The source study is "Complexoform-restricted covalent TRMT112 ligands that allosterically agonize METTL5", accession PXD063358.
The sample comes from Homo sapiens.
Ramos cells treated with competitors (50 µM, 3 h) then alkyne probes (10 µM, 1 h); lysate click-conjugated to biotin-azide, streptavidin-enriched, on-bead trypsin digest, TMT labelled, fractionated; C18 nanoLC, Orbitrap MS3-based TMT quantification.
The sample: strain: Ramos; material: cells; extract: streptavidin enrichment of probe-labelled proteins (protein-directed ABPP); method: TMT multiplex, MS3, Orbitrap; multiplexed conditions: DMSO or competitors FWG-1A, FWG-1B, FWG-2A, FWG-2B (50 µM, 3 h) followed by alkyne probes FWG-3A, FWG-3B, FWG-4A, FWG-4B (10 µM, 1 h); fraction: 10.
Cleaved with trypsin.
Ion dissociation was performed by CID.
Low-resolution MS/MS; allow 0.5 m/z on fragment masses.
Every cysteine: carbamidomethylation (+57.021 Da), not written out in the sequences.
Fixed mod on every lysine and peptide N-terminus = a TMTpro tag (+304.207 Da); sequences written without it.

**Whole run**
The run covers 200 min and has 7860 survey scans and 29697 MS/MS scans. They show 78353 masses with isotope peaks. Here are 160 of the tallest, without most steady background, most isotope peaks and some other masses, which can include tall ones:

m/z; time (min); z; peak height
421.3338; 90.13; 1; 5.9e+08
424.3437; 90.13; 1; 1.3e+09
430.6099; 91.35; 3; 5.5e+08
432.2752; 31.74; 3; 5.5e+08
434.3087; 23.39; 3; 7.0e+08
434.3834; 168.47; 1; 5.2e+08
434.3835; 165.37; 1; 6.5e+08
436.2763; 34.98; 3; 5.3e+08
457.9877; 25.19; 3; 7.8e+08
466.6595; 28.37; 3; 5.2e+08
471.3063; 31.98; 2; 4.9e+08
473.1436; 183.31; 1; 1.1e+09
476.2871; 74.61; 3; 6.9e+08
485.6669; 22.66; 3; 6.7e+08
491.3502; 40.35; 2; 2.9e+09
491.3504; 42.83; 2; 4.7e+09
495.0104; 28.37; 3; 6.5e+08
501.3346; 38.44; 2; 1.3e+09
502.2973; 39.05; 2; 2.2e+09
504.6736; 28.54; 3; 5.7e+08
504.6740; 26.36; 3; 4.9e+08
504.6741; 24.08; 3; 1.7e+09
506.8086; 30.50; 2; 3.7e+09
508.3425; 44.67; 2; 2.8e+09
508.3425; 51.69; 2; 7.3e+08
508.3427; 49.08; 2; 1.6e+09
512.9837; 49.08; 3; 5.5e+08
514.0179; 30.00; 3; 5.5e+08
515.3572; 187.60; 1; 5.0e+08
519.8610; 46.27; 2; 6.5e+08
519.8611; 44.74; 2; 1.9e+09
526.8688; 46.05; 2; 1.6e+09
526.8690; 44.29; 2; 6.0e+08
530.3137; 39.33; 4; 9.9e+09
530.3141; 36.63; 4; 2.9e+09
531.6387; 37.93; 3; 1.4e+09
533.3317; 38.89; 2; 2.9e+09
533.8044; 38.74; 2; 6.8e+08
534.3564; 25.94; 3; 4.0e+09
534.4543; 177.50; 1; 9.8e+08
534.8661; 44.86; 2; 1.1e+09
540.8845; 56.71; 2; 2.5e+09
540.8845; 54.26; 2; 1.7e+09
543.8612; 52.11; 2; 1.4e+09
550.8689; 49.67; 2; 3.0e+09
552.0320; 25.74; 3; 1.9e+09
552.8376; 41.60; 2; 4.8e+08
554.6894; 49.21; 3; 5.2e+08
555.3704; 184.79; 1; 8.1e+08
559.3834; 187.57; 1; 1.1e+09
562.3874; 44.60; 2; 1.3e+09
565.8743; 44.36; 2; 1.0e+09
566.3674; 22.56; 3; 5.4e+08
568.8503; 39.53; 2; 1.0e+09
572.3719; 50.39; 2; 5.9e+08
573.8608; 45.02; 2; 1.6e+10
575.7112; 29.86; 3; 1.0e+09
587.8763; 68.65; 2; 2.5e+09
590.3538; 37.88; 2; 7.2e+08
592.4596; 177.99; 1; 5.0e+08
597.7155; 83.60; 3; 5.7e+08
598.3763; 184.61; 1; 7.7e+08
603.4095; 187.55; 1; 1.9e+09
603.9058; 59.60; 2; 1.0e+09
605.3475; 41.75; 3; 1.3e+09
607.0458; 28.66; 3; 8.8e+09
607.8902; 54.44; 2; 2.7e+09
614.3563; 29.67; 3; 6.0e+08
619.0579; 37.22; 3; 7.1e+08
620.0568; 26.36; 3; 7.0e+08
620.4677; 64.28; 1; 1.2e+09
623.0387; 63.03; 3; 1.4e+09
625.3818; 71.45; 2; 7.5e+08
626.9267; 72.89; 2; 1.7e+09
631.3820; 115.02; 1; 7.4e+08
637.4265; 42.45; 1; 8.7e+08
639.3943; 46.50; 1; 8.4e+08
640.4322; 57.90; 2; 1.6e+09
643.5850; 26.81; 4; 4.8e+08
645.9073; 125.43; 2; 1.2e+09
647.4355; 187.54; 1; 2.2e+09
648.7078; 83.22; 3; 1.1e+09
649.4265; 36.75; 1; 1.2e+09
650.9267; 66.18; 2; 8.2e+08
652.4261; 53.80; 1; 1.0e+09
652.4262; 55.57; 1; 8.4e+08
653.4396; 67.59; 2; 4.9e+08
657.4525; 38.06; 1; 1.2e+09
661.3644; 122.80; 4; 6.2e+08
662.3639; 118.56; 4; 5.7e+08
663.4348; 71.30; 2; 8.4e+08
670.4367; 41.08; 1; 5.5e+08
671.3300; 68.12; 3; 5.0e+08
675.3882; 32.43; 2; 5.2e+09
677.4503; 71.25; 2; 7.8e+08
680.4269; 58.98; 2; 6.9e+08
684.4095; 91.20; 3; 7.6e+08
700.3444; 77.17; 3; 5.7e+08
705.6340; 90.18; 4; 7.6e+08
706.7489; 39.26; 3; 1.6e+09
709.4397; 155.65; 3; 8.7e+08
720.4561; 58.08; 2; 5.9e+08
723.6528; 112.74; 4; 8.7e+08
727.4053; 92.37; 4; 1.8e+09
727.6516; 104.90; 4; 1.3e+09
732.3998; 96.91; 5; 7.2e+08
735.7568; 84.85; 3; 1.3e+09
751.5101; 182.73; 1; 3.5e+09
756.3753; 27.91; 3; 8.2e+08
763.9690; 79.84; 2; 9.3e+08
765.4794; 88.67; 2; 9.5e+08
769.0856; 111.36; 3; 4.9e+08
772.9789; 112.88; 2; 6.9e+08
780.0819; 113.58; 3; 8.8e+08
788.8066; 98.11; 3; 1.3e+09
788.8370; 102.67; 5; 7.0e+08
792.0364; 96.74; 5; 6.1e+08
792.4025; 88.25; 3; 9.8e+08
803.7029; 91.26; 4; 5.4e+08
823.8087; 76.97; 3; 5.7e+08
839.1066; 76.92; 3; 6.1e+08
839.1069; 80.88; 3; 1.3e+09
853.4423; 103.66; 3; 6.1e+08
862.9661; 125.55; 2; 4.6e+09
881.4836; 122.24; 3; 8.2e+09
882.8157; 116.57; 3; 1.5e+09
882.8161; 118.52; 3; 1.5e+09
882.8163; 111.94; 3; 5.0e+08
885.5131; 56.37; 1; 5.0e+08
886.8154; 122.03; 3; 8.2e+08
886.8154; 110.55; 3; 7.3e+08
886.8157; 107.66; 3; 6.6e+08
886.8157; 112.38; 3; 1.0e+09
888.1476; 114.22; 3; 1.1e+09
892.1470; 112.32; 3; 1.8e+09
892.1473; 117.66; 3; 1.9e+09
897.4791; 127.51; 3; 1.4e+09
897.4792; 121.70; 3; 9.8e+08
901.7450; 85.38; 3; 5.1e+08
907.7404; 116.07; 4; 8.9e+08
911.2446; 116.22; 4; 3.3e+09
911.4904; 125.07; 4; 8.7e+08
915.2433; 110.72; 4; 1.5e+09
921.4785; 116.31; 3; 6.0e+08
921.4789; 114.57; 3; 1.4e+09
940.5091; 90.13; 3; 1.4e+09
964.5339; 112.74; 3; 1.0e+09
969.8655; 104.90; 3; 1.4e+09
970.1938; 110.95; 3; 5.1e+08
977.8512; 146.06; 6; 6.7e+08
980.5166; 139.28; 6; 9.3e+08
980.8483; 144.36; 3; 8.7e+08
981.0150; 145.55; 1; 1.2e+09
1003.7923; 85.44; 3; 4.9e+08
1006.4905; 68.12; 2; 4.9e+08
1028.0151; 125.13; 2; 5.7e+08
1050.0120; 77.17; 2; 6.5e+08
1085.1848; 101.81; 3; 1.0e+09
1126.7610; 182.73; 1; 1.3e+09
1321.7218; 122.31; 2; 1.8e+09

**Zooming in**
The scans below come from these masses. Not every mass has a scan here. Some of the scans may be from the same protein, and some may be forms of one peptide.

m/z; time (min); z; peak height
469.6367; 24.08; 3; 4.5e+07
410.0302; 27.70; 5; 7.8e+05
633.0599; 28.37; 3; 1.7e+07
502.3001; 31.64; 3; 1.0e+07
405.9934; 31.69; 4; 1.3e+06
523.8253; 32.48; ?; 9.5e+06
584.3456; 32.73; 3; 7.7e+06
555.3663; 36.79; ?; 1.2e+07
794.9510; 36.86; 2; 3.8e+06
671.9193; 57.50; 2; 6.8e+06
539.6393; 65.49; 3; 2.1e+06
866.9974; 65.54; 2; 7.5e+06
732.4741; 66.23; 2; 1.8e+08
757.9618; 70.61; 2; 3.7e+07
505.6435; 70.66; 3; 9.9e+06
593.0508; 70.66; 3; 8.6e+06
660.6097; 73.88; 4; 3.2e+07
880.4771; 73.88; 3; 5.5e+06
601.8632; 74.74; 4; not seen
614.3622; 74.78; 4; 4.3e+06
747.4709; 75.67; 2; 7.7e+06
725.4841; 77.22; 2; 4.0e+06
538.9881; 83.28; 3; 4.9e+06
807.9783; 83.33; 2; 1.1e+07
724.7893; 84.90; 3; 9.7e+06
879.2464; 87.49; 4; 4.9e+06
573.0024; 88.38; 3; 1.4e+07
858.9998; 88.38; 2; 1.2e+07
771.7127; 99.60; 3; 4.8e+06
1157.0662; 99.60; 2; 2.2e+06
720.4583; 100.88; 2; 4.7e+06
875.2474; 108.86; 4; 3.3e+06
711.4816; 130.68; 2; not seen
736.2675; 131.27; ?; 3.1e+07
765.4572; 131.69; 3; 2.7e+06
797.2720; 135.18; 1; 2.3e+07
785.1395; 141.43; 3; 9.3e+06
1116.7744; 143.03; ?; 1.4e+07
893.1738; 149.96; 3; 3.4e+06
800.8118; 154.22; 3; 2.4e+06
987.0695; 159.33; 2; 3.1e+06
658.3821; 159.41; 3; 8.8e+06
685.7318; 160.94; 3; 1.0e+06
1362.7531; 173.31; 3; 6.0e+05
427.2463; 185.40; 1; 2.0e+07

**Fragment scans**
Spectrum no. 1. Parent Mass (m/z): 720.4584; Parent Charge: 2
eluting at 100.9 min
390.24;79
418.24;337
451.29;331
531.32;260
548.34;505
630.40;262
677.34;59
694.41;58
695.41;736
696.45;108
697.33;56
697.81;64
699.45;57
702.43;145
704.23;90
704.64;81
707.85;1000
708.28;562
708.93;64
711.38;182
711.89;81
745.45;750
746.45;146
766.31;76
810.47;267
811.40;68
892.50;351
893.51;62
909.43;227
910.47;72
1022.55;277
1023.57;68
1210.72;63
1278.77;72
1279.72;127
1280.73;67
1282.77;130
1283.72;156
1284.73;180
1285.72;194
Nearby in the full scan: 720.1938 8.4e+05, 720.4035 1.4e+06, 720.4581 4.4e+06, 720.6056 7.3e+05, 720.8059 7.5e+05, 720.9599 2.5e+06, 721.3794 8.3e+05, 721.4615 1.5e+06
Interpreted peaks:
390.24 a1+
418.24 b1+
451.29 y1+
531.32 b2+
548.34 y2+
630.40 b3+
677.34 y3-H2O+
695.41 y3+
696.45 y3+ isotope
711.38 parent-H2O++
745.45 b4+
746.45 b4+ isotope
810.47 y4+
811.40 y4+ isotope
892.50 b5+
893.51 b5+ isotope
909.43 y5+
910.47 y5+ isotope
1022.55 y6+
1023.57 y6+ isotope
Possible peptides:
- LLVDFPK	0.99

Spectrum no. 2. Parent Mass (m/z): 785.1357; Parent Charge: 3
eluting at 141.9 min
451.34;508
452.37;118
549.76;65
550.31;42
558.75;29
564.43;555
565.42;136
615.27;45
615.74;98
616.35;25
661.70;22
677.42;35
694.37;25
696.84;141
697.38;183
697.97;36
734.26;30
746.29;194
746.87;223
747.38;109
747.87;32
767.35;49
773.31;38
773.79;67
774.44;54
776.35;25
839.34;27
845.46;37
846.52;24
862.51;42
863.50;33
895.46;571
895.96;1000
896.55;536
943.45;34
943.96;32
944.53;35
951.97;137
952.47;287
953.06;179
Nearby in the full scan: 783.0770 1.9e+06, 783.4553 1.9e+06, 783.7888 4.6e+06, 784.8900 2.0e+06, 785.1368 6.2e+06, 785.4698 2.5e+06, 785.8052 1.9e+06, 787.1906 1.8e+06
Interpreted peaks:
451.34 y1+
452.37 y1+ isotope
564.43 y2+
565.42 y2+ isotope
615.74 b9++
677.42 y3+
746.87 b11++
862.51 y5+
895.96 b14++
944.53 b6+
952.47 b15++
Possible peptides:
- AEQTPLTALYVANLIK	0.90

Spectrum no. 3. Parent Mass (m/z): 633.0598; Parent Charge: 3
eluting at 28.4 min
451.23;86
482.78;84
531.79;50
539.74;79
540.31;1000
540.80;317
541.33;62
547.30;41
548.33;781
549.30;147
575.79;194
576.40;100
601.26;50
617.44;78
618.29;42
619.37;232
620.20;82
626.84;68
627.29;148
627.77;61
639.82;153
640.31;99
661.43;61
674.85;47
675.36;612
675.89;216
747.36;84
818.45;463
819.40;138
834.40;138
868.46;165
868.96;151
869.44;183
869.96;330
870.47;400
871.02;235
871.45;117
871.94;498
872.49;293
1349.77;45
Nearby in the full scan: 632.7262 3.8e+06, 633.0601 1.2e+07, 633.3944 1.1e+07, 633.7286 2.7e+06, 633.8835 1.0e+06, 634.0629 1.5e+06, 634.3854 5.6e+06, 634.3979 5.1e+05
Interpreted peaks:
451.23 y1+
482.78 b3++
540.31 b4++
548.33 y2+
549.30 y2+ isotope
575.79 b5++
601.26 y3-H2O+
619.37 y3+
620.20 y3+ isotope
627.29 parent-H2O+++
639.82 b6++
675.36 b7++
747.36 y4+
818.45 y5+
819.40 y5+ isotope
1349.77 b7+
Possible peptides:
- KLNDAQAPK	0.99

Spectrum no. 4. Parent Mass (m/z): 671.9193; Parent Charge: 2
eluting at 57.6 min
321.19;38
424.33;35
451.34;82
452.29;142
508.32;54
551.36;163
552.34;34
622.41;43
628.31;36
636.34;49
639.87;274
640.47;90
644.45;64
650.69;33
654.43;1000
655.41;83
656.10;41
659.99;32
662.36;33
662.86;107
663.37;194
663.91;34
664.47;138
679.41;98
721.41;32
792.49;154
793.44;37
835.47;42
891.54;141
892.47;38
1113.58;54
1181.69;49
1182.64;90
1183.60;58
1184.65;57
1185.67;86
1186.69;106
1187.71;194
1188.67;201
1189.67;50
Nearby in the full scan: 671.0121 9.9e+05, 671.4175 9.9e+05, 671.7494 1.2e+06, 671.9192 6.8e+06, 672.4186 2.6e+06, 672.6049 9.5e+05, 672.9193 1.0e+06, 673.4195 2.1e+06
Interpreted peaks:
424.33 a1+
451.34 y1+
452.29 b1+
508.32 y2+
551.36 b2+
552.34 b2+ isotope
622.41 y3+
636.34 a3+
662.36 y4-NH3+
662.86 parent-H2O++
664.47 b3+
679.41 y4+
721.41 b4+
792.49 y5+
793.44 y5+ isotope
835.47 b5+
891.54 y6+
Possible peptides:
- FVIGNGK	0.98

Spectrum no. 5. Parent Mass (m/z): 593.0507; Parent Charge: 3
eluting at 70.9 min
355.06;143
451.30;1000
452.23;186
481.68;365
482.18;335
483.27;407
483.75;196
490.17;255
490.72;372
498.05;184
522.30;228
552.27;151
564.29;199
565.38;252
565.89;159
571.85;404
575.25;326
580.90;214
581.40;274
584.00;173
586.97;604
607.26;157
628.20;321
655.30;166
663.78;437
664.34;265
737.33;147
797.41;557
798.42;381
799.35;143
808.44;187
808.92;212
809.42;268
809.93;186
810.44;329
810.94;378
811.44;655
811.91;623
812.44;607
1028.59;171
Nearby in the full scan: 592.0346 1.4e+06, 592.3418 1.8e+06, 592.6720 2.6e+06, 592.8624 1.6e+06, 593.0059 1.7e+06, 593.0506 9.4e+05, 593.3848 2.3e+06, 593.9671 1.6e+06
Interpreted peaks:
451.30 y1+
452.23 y1+ isotope
490.72 b3++
564.29 y2+
586.97 parent-H2O+++
663.78 b6++
Possible peptides:
- EIKSFLK	0.90

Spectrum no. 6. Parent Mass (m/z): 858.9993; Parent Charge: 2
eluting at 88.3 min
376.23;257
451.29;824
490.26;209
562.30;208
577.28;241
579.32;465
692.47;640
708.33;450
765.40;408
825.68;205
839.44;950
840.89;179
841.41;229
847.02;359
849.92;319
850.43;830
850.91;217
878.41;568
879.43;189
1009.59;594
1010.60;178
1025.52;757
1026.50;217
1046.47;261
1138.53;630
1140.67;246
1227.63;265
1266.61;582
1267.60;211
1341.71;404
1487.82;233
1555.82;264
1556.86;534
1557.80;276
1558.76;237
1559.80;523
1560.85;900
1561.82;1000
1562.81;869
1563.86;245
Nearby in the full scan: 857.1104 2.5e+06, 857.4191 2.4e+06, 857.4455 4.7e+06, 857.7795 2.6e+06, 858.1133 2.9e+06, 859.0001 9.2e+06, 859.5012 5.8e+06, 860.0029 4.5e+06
Interpreted peaks:
376.23 b1+
451.29 y1+
490.26 b2+
562.30 y2-NH3+
577.28 b3+
579.32 y2+
692.47 y3+
708.33 b4+
765.40 b5+
839.44 y4+
849.92 parent-H2O++
878.41 b6+
879.43 b6+ isotope
1009.59 y6+
1010.60 y6+ isotope
1025.52 b7+
1026.50 b7+ isotope
1138.53 b8+
1140.67 y7+
1227.63 y8+
1266.61 b9+
1267.60 b9+ isotope
1341.71 y9+
Possible peptides:
- ANSMGLFLQK	0.99

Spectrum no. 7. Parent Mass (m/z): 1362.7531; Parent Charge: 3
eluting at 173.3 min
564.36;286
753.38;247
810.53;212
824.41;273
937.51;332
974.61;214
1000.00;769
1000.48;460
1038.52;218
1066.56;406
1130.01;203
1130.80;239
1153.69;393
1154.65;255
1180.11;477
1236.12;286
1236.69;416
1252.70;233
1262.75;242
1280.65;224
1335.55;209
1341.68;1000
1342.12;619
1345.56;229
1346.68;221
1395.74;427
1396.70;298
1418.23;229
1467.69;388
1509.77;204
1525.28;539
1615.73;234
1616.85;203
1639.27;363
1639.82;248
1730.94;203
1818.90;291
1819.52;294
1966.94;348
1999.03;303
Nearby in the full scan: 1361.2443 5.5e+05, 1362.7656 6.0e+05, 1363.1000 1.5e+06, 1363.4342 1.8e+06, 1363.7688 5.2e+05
Interpreted peaks:
564.36 y2+
753.38 b4+
810.53 y4+
824.41 b5+
937.51 b6+
1000.00 b13++
1038.52 y6+ or a7+
1066.56 b7+
1130.01 b15++
1153.69 y7+
1154.65 y7+ isotope
1180.11 b16++
1236.69 b17++
1252.70 y8+
1262.75 b9-H2O+
1280.65 b9+
1395.74 b10+
1396.70 b10+ isotope
1418.23 b20++
1467.69 b21++
1509.77 b11+
1525.28 b22++
1615.73 y11+
1616.85 y11+ isotope
1639.27 b24++
1818.90 b27++
1999.03 b13+
Possible peptides:
- TYLAALETLDNGKPYVISYLVDLDM[Oxidation]VLK	0.90

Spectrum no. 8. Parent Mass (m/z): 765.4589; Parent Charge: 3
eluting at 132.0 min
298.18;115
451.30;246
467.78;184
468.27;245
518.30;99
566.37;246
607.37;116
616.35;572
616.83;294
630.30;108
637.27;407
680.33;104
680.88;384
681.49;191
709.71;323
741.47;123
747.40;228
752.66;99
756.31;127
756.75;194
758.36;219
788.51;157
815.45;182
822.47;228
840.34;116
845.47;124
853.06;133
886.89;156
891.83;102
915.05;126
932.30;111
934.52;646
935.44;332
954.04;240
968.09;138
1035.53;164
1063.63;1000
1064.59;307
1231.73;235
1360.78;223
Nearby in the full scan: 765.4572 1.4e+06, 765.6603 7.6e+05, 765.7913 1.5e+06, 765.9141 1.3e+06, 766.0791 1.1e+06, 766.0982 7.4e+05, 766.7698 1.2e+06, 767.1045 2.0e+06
Interpreted peaks:
451.30 y1+
467.78 y6++
518.30 y7++
566.37 y2+
607.37 y9-H2O++
616.35 y9++
630.30 b9++
637.27 y3+
680.33 y10++
822.47 b5+
934.52 y6+
935.44 y6+ isotope
1035.53 y7+
1063.63 b7+
1064.59 b7+ isotope
1231.73 y9+
1360.78 b10+
Possible peptides:
- VFGTLLQPVTPSLADK	0.99

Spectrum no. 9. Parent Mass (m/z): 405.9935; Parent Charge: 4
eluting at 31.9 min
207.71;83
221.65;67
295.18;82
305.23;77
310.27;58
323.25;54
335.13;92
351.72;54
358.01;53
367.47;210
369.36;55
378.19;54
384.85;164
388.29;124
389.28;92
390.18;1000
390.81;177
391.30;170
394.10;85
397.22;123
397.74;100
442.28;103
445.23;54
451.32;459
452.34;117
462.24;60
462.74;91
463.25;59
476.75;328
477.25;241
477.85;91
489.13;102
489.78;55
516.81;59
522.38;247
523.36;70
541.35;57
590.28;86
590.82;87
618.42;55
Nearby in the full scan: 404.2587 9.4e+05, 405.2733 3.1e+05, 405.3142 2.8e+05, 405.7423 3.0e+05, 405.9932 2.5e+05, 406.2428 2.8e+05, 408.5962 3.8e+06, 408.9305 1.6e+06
Interpreted peaks:
221.65 b1++
295.18 b2++
351.72 b3++
367.47 b6+++
394.10 y7+++
442.28 b1+
451.32 y1+
452.34 y1+ isotope
476.75 b5++
516.81 y6++
522.38 y2+
523.36 y2+ isotope
590.82 y7++
Possible peptides:
- HM[Oxidation]ILHFAK	0.99

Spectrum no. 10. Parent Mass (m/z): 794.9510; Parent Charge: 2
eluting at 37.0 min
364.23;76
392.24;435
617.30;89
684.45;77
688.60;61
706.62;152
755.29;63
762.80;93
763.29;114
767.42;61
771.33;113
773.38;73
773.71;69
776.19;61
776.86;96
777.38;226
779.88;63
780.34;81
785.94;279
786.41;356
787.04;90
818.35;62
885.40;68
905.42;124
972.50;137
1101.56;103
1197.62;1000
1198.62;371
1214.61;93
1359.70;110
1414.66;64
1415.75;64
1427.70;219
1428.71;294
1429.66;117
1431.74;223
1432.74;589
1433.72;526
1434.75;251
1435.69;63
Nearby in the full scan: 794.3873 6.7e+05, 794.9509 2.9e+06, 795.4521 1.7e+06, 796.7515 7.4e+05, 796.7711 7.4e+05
Interpreted peaks:
364.23 a1+
392.24 b1+
617.30 b3+
684.45 y6+
771.33 y7+
785.94 parent-H2O++
818.35 b5+
885.40 y8+
905.42 b6+
972.50 y9+
1101.56 b8+
1197.62 y11+
1198.62 y11+ isotope
1214.61 b9+
1414.66 b11+
1415.75 b11+ isotope
Possible peptides:
- SPQSNSPVLLSR	0.99

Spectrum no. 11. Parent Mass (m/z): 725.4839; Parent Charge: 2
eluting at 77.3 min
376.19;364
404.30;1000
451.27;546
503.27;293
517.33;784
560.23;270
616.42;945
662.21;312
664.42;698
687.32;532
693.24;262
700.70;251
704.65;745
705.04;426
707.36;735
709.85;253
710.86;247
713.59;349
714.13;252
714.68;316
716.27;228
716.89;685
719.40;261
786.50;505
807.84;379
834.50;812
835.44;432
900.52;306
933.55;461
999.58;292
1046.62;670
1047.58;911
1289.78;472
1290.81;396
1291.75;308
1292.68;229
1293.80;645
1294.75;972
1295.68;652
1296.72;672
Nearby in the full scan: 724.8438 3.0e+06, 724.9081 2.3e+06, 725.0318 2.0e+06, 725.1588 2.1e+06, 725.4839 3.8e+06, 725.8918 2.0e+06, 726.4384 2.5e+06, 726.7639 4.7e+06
Interpreted peaks:
376.19 a1+
404.30 b1+
451.27 y1+
517.33 b2+
616.42 b3+
664.42 y3+
687.32 b4+
716.27 parent-H2O++
786.50 b5+
834.50 y5+
835.44 y5+ isotope
900.52 b6+
933.55 y6+
999.58 b7+
1046.62 y7+
Possible peptides:
- VLVAVNVK	0.99

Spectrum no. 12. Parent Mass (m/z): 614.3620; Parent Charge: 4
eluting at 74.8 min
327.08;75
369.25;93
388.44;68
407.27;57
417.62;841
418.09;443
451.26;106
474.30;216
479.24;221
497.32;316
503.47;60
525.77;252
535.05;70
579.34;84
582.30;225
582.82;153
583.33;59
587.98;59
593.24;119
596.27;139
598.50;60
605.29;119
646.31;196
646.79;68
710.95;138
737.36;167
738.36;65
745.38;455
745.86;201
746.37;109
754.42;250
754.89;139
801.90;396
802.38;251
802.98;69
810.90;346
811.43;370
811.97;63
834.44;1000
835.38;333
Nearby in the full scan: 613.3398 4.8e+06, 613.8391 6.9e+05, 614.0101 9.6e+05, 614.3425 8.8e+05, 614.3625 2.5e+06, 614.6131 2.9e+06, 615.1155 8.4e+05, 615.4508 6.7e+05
Interpreted peaks:
369.25 b1++ or y7++
417.62 y8++
474.30 y9++
525.77 b4++
582.30 y11++ or b5++
646.31 y12++ or b6++
710.95 b7++
737.36 y7+
745.38 b8-H2O++
754.42 b8++
811.43 b9++
834.44 y8+
835.38 y8+ isotope
Possible peptides:
- KLEALQESLPPALHGSR	0.99

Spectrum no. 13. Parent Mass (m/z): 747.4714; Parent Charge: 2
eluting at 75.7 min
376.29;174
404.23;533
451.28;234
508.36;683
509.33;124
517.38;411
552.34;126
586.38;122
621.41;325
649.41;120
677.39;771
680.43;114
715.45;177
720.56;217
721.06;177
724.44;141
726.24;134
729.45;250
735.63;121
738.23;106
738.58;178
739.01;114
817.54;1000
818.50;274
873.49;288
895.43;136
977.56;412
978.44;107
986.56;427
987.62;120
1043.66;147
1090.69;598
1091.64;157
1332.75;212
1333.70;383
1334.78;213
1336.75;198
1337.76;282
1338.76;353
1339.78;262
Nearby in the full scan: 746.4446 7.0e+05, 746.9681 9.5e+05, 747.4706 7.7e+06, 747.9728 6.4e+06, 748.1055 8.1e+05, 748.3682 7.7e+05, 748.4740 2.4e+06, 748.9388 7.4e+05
Interpreted peaks:
376.29 a1+
404.23 b1+
451.28 y1+
508.36 y2+
509.33 y2+ isotope
517.38 b2+
621.41 y3+
649.41 a3+
677.39 b3+
720.56 y4+
738.58 parent-H2O++
817.54 y5+
818.50 y5+ isotope
873.49 b5+
977.56 y6+
978.44 y6+ isotope
986.56 b6+
987.62 b6+ isotope
1043.66 b7+
1090.69 y7+
1091.64 y7+ isotope
Possible peptides:
- VLCPVIGK	0.99

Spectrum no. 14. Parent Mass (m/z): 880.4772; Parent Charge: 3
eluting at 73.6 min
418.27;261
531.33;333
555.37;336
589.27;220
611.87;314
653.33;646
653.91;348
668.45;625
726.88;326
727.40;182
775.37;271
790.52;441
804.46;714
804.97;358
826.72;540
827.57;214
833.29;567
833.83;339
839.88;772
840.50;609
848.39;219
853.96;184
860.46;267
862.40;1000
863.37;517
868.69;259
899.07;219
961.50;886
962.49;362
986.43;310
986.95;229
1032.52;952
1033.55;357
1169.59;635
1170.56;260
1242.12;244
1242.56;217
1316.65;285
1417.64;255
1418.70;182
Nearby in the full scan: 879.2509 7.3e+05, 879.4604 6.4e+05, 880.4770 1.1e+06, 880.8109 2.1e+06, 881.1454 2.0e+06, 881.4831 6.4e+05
Interpreted peaks:
418.27 b1+
531.33 b2+
555.37 b7++
589.27 y5+
611.87 b8++
668.45 b3+
726.88 b10-H2O++
775.37 y7+
804.46 b11++
839.88 b12++
862.40 y8+
863.37 y8+ isotope
961.50 y9+
962.49 y9+ isotope
986.43 y18++
1032.52 y10+
1033.55 y10+ isotope
1169.59 y11+
1170.56 y11+ isotope
1316.65 y12+
1417.64 y13+
1418.70 y13+ isotope
Possible peptides:
- LIHPTENITFHAVSSVVNNSR	0.99

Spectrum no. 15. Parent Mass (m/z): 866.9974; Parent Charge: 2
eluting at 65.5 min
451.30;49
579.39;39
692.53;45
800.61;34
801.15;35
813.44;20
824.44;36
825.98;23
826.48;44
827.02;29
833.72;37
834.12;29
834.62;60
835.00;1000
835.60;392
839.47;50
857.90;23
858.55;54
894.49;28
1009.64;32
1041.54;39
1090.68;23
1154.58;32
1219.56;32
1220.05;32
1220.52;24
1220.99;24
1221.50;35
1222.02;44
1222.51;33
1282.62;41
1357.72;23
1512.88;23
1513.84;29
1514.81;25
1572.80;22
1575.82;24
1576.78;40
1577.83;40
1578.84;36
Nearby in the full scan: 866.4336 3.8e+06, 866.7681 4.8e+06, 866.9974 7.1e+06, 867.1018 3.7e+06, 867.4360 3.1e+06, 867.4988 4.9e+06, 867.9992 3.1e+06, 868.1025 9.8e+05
Against scan 6, this peptide measures about 16.00 Da heavier. The peaks in common include scan 6's y1+, y2+, y3+, y4+ and y6+. Shifted by that mass: scan 6's b6+ to 894.49, b7+ to 1041.54, b8+ to 1154.58, b9+ to 1282.62, y9+ to 1357.72.
Interpreted peaks:
451.30 y1+
579.39 y2+
692.53 y3+
839.47 y4+
894.49 b6+
1009.64 y6+
1041.54 b7+
1154.58 b8+
1282.62 b9+
1357.72 y9+
Possible peptides:
- ANSM[Oxidation]GLFLQK	0.90

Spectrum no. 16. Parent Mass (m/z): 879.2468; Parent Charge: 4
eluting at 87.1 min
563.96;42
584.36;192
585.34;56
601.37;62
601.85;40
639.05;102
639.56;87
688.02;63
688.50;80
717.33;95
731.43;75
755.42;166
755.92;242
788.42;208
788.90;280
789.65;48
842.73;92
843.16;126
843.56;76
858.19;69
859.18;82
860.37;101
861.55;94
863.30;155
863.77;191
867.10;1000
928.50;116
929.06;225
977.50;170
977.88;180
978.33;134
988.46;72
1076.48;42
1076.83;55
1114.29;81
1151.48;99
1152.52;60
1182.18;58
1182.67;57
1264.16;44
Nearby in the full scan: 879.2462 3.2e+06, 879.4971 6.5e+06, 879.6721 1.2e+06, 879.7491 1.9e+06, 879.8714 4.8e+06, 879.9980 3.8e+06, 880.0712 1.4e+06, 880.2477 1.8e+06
Interpreted peaks:
584.36 y5+
585.34 y5+ isotope
717.33 b11+++
731.43 y6+
788.42 b6++ or b13+++
860.37 y7+
977.88 b17+++
988.46 y8+
1114.29 b21+++
1151.48 y9+
1152.52 y9+ isotope
1182.18 b13++
Possible peptides:
- KPKPNPNLLFSDVYQEM[Oxidation]PAQLR	0.99

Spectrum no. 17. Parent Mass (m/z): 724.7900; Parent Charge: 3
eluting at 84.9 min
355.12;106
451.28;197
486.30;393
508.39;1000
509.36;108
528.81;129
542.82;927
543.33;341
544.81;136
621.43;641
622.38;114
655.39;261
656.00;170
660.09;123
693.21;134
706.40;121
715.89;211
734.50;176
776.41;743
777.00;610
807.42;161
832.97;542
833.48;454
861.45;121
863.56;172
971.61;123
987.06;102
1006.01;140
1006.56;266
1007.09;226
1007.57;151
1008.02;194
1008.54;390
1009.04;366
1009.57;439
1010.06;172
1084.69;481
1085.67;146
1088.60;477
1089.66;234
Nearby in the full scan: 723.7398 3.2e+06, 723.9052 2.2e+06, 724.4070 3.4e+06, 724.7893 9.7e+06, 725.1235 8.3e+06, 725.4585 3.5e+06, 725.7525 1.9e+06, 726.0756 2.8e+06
Interpreted peaks:
451.28 y1+
486.30 b3++
508.39 y2+
509.36 y2+ isotope
542.82 b4++
544.81 y7++
621.43 y3+
622.38 y3+ isotope
655.39 b6++
734.50 y4+
776.41 b8++
832.97 b9++
861.45 b10++
863.56 y5+
971.61 b3+
1084.69 b4+
1085.67 b4+ isotope
1088.60 y7+
1089.66 y7+ isotope
Possible peptides:
- KAYLPQELLGK	0.99

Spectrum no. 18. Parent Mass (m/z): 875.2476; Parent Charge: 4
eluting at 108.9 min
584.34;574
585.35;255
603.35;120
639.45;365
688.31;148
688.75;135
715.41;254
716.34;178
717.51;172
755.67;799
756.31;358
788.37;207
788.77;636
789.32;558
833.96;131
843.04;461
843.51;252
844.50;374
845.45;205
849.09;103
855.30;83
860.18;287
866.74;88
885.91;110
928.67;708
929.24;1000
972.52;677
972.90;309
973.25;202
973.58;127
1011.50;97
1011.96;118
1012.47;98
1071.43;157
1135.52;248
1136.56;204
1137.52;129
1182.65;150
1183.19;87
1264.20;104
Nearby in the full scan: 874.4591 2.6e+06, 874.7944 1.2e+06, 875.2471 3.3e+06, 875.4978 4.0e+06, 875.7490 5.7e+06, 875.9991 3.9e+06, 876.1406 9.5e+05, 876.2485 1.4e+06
Relative to scan 16, the neutral mass is about 16.00 Da lighter. The peaks in common include scan 16's b13++ and y5+. Shifted by that mass: that scan's y6+ to 715.41, y7+ to 844.50, y8+ to 972.52, y9+ to 1135.52.
Interpreted peaks:
584.34 y5+
585.35 y5+ isotope
715.41 y6+
755.67 b12+++
788.77 b13+++
843.04 b14+++
844.50 y7+
845.45 y7+ isotope
849.09 y14++
928.67 b16+++
972.52 y8+
1011.50 y17++
1135.52 y9+
1136.56 y9+ isotope
1182.65 b13++
1264.20 b14++
Possible peptides:
- KPKPNPNLLFSDVYQEMPAQLR	0.99

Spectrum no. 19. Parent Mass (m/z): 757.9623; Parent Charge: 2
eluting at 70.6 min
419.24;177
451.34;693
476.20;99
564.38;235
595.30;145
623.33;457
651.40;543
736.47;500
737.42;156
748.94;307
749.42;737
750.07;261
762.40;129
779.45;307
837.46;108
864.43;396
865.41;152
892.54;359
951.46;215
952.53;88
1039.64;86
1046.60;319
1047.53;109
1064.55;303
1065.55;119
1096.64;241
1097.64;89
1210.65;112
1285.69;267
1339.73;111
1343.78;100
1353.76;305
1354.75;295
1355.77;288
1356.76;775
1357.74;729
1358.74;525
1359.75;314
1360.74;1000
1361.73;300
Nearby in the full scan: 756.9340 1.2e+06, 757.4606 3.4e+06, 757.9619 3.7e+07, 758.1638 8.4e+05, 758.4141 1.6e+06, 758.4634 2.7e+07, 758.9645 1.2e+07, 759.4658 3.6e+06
Interpreted peaks:
419.24 b1+
451.34 y1+
476.20 b2+
564.38 y2+
595.30 a3+
623.33 b3+
651.40 y3+
736.47 b4+
737.42 b4+ isotope
748.94 parent-H2O++
762.40 y4-NH3+
779.45 y4+
864.43 b5+
865.41 b5+ isotope
892.54 y5+
951.46 b6+
952.53 b6+ isotope
1039.64 y6+
1046.60 b7-H2O+
1064.55 b7+
1065.55 b7+ isotope
1096.64 y7+
1097.64 y7+ isotope
Possible peptides:
- NGFIQSLK	0.99

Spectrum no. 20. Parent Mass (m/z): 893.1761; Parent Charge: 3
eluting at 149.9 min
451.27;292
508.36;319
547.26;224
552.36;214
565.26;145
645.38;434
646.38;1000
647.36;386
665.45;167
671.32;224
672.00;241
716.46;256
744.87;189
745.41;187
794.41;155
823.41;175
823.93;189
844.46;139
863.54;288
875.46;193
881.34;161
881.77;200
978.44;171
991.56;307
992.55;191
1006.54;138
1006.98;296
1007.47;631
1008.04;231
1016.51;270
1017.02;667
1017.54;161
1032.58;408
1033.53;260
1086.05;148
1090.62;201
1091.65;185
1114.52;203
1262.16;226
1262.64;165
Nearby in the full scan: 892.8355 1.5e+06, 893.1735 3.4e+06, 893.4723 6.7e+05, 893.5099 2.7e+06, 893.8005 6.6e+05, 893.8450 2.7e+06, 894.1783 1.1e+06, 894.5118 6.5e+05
Interpreted peaks:
451.27 y1+
508.36 y2+
547.26 b2+
645.38 y3+
646.38 b3+
647.36 b3+ isotope
671.32 b10++
716.46 y4+
744.87 b11++
794.41 b12++
823.93 y13++
844.46 b13++
863.54 y5+
881.34 y14++
991.56 y7+
992.55 y7+ isotope
1016.51 y17++
1032.58 b7+
1033.53 b7+ isotope
1086.05 b18++
1090.62 y8+
Possible peptides:
- ELVPSSDPIVFVVGAFAHGK	0.99

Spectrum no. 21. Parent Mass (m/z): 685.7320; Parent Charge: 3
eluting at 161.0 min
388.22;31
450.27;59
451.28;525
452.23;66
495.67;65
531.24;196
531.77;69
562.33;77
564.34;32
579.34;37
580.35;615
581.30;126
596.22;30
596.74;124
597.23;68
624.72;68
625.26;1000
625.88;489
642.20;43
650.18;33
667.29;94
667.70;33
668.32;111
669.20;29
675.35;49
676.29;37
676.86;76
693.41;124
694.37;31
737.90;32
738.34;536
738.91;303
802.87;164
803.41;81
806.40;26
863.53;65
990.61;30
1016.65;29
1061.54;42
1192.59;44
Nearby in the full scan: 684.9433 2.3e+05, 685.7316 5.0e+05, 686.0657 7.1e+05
Interpreted peaks:
451.28 y1+
452.23 y1+ isotope
495.67 b6++
531.24 b7++ or b2+
562.33 y2-H2O+
580.35 y2+
581.30 y2+ isotope
596.74 b8++
625.26 b9++
675.35 y3-H2O+
693.41 y3+
694.37 y3+ isotope
738.34 b11++
802.87 b12++
806.40 y4+
863.53 y5+
990.61 b6+
1061.54 b7+
1192.59 b8+
Possible peptides:
- LLDICAAMGLLEK	0.99

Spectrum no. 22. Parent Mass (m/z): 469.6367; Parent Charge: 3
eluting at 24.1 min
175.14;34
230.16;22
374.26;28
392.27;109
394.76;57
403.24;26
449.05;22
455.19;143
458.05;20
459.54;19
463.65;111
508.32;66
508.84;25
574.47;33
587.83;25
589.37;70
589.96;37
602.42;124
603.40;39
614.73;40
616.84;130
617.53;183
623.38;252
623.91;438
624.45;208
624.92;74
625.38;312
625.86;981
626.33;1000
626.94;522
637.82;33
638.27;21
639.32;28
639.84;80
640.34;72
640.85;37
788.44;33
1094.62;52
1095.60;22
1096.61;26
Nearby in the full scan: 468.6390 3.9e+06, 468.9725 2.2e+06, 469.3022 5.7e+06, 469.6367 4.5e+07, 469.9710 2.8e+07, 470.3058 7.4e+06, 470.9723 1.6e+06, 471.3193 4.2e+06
Interpreted peaks:
175.14 y1+
392.27 b1+
403.24 y4++
463.65 parent-H2O+++
508.32 y6++
574.47 a3+
589.37 y2-H2O+
602.42 b3+
603.40 b3+ isotope
616.84 b6++
Possible peptides:
- SPLPTKR	0.90

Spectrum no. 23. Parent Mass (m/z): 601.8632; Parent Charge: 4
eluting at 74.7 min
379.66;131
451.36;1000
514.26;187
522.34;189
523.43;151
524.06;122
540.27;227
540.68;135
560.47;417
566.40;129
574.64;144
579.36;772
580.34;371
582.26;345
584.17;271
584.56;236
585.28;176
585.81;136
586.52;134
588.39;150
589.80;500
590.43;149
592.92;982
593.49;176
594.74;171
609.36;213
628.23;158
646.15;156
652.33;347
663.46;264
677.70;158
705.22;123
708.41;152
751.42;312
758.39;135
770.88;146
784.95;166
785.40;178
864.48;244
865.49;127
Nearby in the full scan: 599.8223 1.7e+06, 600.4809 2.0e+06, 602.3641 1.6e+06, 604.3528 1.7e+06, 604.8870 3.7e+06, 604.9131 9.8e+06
Interpreted peaks:
451.36 y1+
522.34 y2+
540.27 b7++
560.47 a3+
579.36 y3+
580.34 y3+ isotope
588.39 b3+
663.46 y7++
708.41 y4+
751.42 b4+
770.88 y9++
784.95 b9++
864.48 b5+
865.49 b5+ isotope
Possible peptides:
- ILGYINTGKQEGAK	0.99

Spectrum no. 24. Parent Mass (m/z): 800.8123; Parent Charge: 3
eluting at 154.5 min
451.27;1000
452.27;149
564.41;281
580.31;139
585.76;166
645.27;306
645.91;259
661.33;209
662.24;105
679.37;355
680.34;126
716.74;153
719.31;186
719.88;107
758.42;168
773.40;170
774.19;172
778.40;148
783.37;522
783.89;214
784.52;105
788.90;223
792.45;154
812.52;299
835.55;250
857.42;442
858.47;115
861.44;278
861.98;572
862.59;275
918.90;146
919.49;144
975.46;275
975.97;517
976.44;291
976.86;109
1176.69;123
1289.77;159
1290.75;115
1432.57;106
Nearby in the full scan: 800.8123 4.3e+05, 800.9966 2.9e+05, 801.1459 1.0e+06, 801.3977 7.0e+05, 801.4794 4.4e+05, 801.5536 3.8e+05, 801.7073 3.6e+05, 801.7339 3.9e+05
Interpreted peaks:
451.27 y1+
452.27 y1+ isotope
564.41 y2+
645.27 b10++
661.33 y3-H2O+
662.24 y3-H2O+ isotope
679.37 y3+
680.34 y3+ isotope
719.31 b11++
778.40 y4+
783.37 b12++
835.55 y5+
861.98 b14++
918.90 b15++
975.97 b16++
1176.69 b9+
1289.77 b10+
1290.75 b10+ isotope
Possible peptides:
- LILTSSASVIFEGVDIK	0.99

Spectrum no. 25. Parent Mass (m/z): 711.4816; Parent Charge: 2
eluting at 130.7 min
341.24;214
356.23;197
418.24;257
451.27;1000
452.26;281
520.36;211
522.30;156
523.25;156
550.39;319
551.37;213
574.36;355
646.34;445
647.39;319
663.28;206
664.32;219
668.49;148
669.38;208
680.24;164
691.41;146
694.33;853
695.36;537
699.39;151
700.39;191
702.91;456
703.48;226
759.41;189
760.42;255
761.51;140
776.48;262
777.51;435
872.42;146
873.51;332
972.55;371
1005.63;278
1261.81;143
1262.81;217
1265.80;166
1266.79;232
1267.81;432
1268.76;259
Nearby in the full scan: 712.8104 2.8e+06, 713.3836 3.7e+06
Interpreted peaks:
418.24 b1+
451.27 y1+
452.26 y1+ isotope
550.39 y2+
646.34 b3+
663.28 y3+
702.91 parent-H2O++
759.41 b4+
776.48 y4+
872.42 b5+
Possible peptides:
- LLDLLVK	0.98

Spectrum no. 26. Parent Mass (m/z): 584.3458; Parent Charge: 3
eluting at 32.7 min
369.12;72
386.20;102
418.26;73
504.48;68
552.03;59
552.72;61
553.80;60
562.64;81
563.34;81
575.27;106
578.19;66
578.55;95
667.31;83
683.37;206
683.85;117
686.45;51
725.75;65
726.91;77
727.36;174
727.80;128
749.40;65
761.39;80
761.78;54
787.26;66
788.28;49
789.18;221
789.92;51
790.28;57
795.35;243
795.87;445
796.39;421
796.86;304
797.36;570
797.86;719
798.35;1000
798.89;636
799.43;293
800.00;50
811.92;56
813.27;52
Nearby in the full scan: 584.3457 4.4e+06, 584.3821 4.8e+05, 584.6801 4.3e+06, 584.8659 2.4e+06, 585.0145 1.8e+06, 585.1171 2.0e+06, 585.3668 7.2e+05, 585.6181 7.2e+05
Interpreted peaks:
386.20 y3+
418.26 b1+
552.03 y7++
578.55 parent-H2O+++
667.31 y9++
683.37 b7++
789.18 b9++
Possible peptides:
- LACGLNKPNR	0.90

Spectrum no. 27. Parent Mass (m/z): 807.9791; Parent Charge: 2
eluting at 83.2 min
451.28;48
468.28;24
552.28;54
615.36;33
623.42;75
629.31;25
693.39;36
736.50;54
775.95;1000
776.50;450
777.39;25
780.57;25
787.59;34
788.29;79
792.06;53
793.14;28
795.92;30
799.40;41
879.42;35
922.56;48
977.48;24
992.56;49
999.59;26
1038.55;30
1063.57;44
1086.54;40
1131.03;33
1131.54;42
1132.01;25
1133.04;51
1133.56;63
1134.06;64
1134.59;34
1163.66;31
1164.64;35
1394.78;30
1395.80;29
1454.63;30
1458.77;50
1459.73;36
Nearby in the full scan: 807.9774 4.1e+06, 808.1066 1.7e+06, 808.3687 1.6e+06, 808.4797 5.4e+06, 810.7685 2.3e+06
Interpreted peaks:
451.28 y1+
552.28 y2+
623.42 y3+
693.39 b3+
736.50 y4+
879.42 b4+
922.56 y5+
992.56 b5+
1063.57 b6+
1163.66 y7+
1164.64 b7+
Possible peptides:
- M[Oxidation]LQWLATK	0.90

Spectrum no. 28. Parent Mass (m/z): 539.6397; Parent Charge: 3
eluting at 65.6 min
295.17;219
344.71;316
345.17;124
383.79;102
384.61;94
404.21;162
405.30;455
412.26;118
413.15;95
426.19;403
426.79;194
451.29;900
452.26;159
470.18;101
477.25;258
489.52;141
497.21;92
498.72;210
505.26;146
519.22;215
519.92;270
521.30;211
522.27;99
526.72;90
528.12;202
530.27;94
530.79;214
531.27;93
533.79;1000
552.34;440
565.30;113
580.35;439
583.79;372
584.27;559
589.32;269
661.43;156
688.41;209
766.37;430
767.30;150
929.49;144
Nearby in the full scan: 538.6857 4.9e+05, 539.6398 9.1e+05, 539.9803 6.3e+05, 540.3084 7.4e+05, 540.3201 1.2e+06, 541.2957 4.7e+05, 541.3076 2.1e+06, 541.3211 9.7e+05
Interpreted peaks:
295.17 b2++
344.71 b3++
426.19 b4++
451.29 y1+
519.22 b5++
533.79 parent-H2O+++
580.35 y2+
584.27 b6++
589.32 b2+
688.41 b3+
766.37 y3+
767.30 y3+ isotope
929.49 y4+
Possible peptides:
- FHVYWEK	0.99

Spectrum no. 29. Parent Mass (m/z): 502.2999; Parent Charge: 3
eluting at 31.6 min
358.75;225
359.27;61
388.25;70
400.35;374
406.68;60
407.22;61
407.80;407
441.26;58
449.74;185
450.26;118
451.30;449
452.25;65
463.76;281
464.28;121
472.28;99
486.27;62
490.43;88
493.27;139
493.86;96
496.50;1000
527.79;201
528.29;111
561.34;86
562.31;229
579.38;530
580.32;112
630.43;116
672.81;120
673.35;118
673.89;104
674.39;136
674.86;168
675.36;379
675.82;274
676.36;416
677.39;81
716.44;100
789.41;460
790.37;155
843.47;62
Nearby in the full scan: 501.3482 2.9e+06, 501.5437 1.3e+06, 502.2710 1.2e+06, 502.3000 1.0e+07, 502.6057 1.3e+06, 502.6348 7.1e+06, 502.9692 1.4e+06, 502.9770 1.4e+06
Interpreted peaks:
358.75 y3++
451.30 y1+
452.25 y1+ isotope
463.76 b5++
472.28 y5++
496.50 parent-H2O+++
527.79 b6++
561.34 y2-H2O+
562.31 b2+
579.38 y2+
580.32 y2+ isotope
676.36 b3+
677.39 b3+ isotope
716.44 y3+
789.41 b4+
790.37 b4+ isotope
Possible peptides:
- AWNLHQK	0.99

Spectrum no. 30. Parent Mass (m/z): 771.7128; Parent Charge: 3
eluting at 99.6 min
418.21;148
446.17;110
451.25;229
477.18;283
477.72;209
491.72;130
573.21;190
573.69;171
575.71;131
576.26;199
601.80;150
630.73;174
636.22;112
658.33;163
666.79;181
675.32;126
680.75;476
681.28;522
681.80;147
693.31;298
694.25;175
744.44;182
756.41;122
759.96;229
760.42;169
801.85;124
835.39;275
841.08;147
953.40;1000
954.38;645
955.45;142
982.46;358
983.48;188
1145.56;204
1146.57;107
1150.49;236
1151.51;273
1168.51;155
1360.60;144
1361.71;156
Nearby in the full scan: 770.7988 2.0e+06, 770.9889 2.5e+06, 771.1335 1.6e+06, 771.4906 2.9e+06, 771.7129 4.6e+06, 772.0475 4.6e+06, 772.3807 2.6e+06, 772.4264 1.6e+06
Interpreted peaks:
418.21 b1+
451.25 y3+
477.18 y8++ or a2+
575.71 y11-H2O++
601.80 b8++
630.73 b9++
636.22 y5+
666.79 y12++
675.32 b4+ or y6-H2O+
681.28 b10++
693.31 y6+
694.25 y6+ isotope
801.85 b12-H2O++
835.39 b5+
953.40 y8+
954.38 y8+ isotope
982.46 b6+
983.48 b6+ isotope
1145.56 b7+
1146.57 b7+ isotope
1150.49 y11-H2O+
1151.51 y11-NH3+
1168.51 y11+
1360.60 b10+
Possible peptides:
- LSVACFYGGTPYGGQFER	0.99

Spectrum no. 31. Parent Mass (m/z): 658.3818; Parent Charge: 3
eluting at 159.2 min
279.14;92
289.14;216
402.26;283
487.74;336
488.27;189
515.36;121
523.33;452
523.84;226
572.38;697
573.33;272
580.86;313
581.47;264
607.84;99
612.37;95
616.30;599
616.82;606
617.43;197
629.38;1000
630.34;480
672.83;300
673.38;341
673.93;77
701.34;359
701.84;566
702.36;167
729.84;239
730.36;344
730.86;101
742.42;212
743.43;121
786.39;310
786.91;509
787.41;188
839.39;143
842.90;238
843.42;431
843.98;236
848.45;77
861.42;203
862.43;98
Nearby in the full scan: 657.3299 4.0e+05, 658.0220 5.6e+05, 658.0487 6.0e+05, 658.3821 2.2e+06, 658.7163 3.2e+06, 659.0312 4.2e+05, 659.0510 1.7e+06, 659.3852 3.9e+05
Interpreted peaks:
289.14 y2+
402.26 y3+
515.36 y4+
572.38 y5+
573.33 y5+ isotope
580.86 b8++
612.37 y6-NH3+ or y12-H2O++
616.82 b9++
629.38 y6+
630.34 y6+ isotope
673.38 b10++
701.84 b11++
730.36 b12++
742.42 y7+
743.43 y7+ isotope
786.91 b13++
842.90 b14++
861.42 b5+
862.43 b5+ isotope
Possible peptides:
- LLNSELADALGGLLNR	0.90

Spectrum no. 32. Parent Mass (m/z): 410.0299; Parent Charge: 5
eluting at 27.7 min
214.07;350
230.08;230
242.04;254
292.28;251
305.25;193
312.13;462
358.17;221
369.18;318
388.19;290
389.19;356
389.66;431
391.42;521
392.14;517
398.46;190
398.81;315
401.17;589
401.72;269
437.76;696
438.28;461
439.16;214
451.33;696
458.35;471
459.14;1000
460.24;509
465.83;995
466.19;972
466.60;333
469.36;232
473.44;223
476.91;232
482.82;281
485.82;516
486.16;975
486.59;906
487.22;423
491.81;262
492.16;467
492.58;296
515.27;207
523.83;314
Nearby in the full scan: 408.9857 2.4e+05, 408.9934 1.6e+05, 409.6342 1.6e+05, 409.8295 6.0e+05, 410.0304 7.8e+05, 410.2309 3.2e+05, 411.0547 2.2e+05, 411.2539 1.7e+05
Interpreted peaks:
230.08 y3++
312.13 y2+
459.14 y3+
Possible peptides:
- KHYYDGTIFHR via the M+1 peak	0.95

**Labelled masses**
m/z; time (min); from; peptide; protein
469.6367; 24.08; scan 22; SPLPTKR; HMCES (or a close relative)
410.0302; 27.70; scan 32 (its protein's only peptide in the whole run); KHYYDGTIFHR via the M+1 peak; PPIL2 (rests on one peptide)
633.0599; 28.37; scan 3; KLNDAQAPK; spa of Staphylococcus aureus, a contaminant
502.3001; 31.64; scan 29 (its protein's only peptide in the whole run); AWNLHQK; DGLUCY (rests on one peptide)
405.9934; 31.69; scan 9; HM[Oxidation]ILHFAK; PFKFB3
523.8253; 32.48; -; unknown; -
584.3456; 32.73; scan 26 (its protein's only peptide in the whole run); LACGLNKPNR; POLH (rests on one peptide)
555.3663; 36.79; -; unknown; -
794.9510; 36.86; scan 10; SPQSNSPVLLSR; HMCES
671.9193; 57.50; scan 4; FVIGNGK; NSDHL
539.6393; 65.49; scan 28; FHVYWEK; TRANK1
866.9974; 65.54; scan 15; ANSM[Oxidation]GLFLQK; FDFT1
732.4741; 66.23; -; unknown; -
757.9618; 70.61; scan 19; NGFIQSLK; spa of Staphylococcus aureus, a contaminant
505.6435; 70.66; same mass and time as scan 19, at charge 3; NGFIQSLK; spa of Staphylococcus aureus, a contaminant
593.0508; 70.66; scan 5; EIKSFLK; TRANK1
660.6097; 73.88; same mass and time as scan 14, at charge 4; LIHPTENITFHAVSSVVNNSR; HMCES
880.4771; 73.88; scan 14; LIHPTENITFHAVSSVVNNSR; HMCES
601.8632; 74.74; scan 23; ILGYINTGKQEGAK; ALDH2
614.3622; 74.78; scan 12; KLEALQESLPPALHGSR; NARF
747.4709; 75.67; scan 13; VLCPVIGK; ASMTL
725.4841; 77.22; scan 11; VLVAVNVK; TRANK1
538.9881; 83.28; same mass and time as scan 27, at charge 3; M[Oxidation]LQWLATK; HMCES
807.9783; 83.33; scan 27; M[Oxidation]LQWLATK; HMCES
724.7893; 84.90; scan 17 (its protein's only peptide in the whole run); KAYLPQELLGK; DAP3 (rests on one peptide)
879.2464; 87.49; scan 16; KPKPNPNLLFSDVYQEM[Oxidation]PAQLR; BCKDHA
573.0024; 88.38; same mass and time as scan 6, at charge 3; ANSMGLFLQK; FDFT1
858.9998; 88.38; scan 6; ANSMGLFLQK; FDFT1
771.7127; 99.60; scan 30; LSVACFYGGTPYGGQFER; DDX21
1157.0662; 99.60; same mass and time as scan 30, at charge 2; LSVACFYGGTPYGGQFER; DDX21
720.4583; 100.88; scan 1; LLVDFPK; NR3C1
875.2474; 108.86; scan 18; KPKPNPNLLFSDVYQEMPAQLR; BCKDHA
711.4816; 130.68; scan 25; LLDLLVK; TRANK1 (or a close relative)
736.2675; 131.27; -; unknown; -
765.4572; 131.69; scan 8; VFGTLLQPVTPSLADK; MARS2
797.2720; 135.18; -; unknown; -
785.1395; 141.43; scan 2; AEQTPLTALYVANLIK; ALDH2
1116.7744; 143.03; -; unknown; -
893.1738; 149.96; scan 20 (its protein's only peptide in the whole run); ELVPSSDPIVFVVGAFAHGK; EMG1 (rests on one peptide)
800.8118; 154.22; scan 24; LILTSSASVIFEGVDIK; NSDHL
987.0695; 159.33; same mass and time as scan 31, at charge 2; LLNSELADALGGLLNR; MARS2
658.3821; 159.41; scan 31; LLNSELADALGGLLNR; MARS2
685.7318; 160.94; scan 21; LLDICAAMGLLEK; ASMTL
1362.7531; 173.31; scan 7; TYLAALETLDNGKPYVISYLVDLDM[Oxidation]VLK; ALDH2
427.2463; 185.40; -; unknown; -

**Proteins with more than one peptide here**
- Scans 2, 7 and 23: 3 peptides of Aldehyde dehydrogenase, mitochondrial (ALDH2, P05091). These scans cover residues 117-144, 211-226 and 370-383 of its 517 residues.
- Scans 3 and 19: 2 peptides of Immunoglobulin G-binding protein A (spa, P38507, Staphylococcus aureus), a common contaminant. These scans cover residues 62-69 and 261-269 of its 508 residues.
- Scans 4 and 24: 2 peptides of Sterol-4-alpha-carboxylate 3-dehydrogenase, decarboxylating (NSDHL, Q15738). These scans cover residues 140-156 and 226-232 of its 373 residues.
- Scans 5, 11, 25 and 28: 4 peptides of TPR and ankyrin repeat-containing protein 1 (TRANK1, O15050). These scans cover residues 566-572, 1050-1056, 1305-1311 and 2574-2581 of its 2925 residues. 1 of the peptides could also come from a close relative.
- Scans 8 and 31: 2 peptides of Methionine--tRNA ligase, mitochondrial (MARS2, Q96GW9). These scans cover residues 394-409 and 519-534 of its 593 residues.
- Scans 10, 14, 22 and 27: 4 peptides of Abasic site processing protein HMCES (HMCES, Q96FZ2). These scans cover residues 45-56, 240-260, 287-294 and 322-328 of its 354 residues. 1 of the peptides could also come from a close relative.
- Scans 13 and 21: 2 peptides of Probable bifunctional dTTP/UTP pyrophosphatase/methyltransferase protein (ASMTL, O95671). These scans cover residues 2-9 and 338-350 of its 621 residues.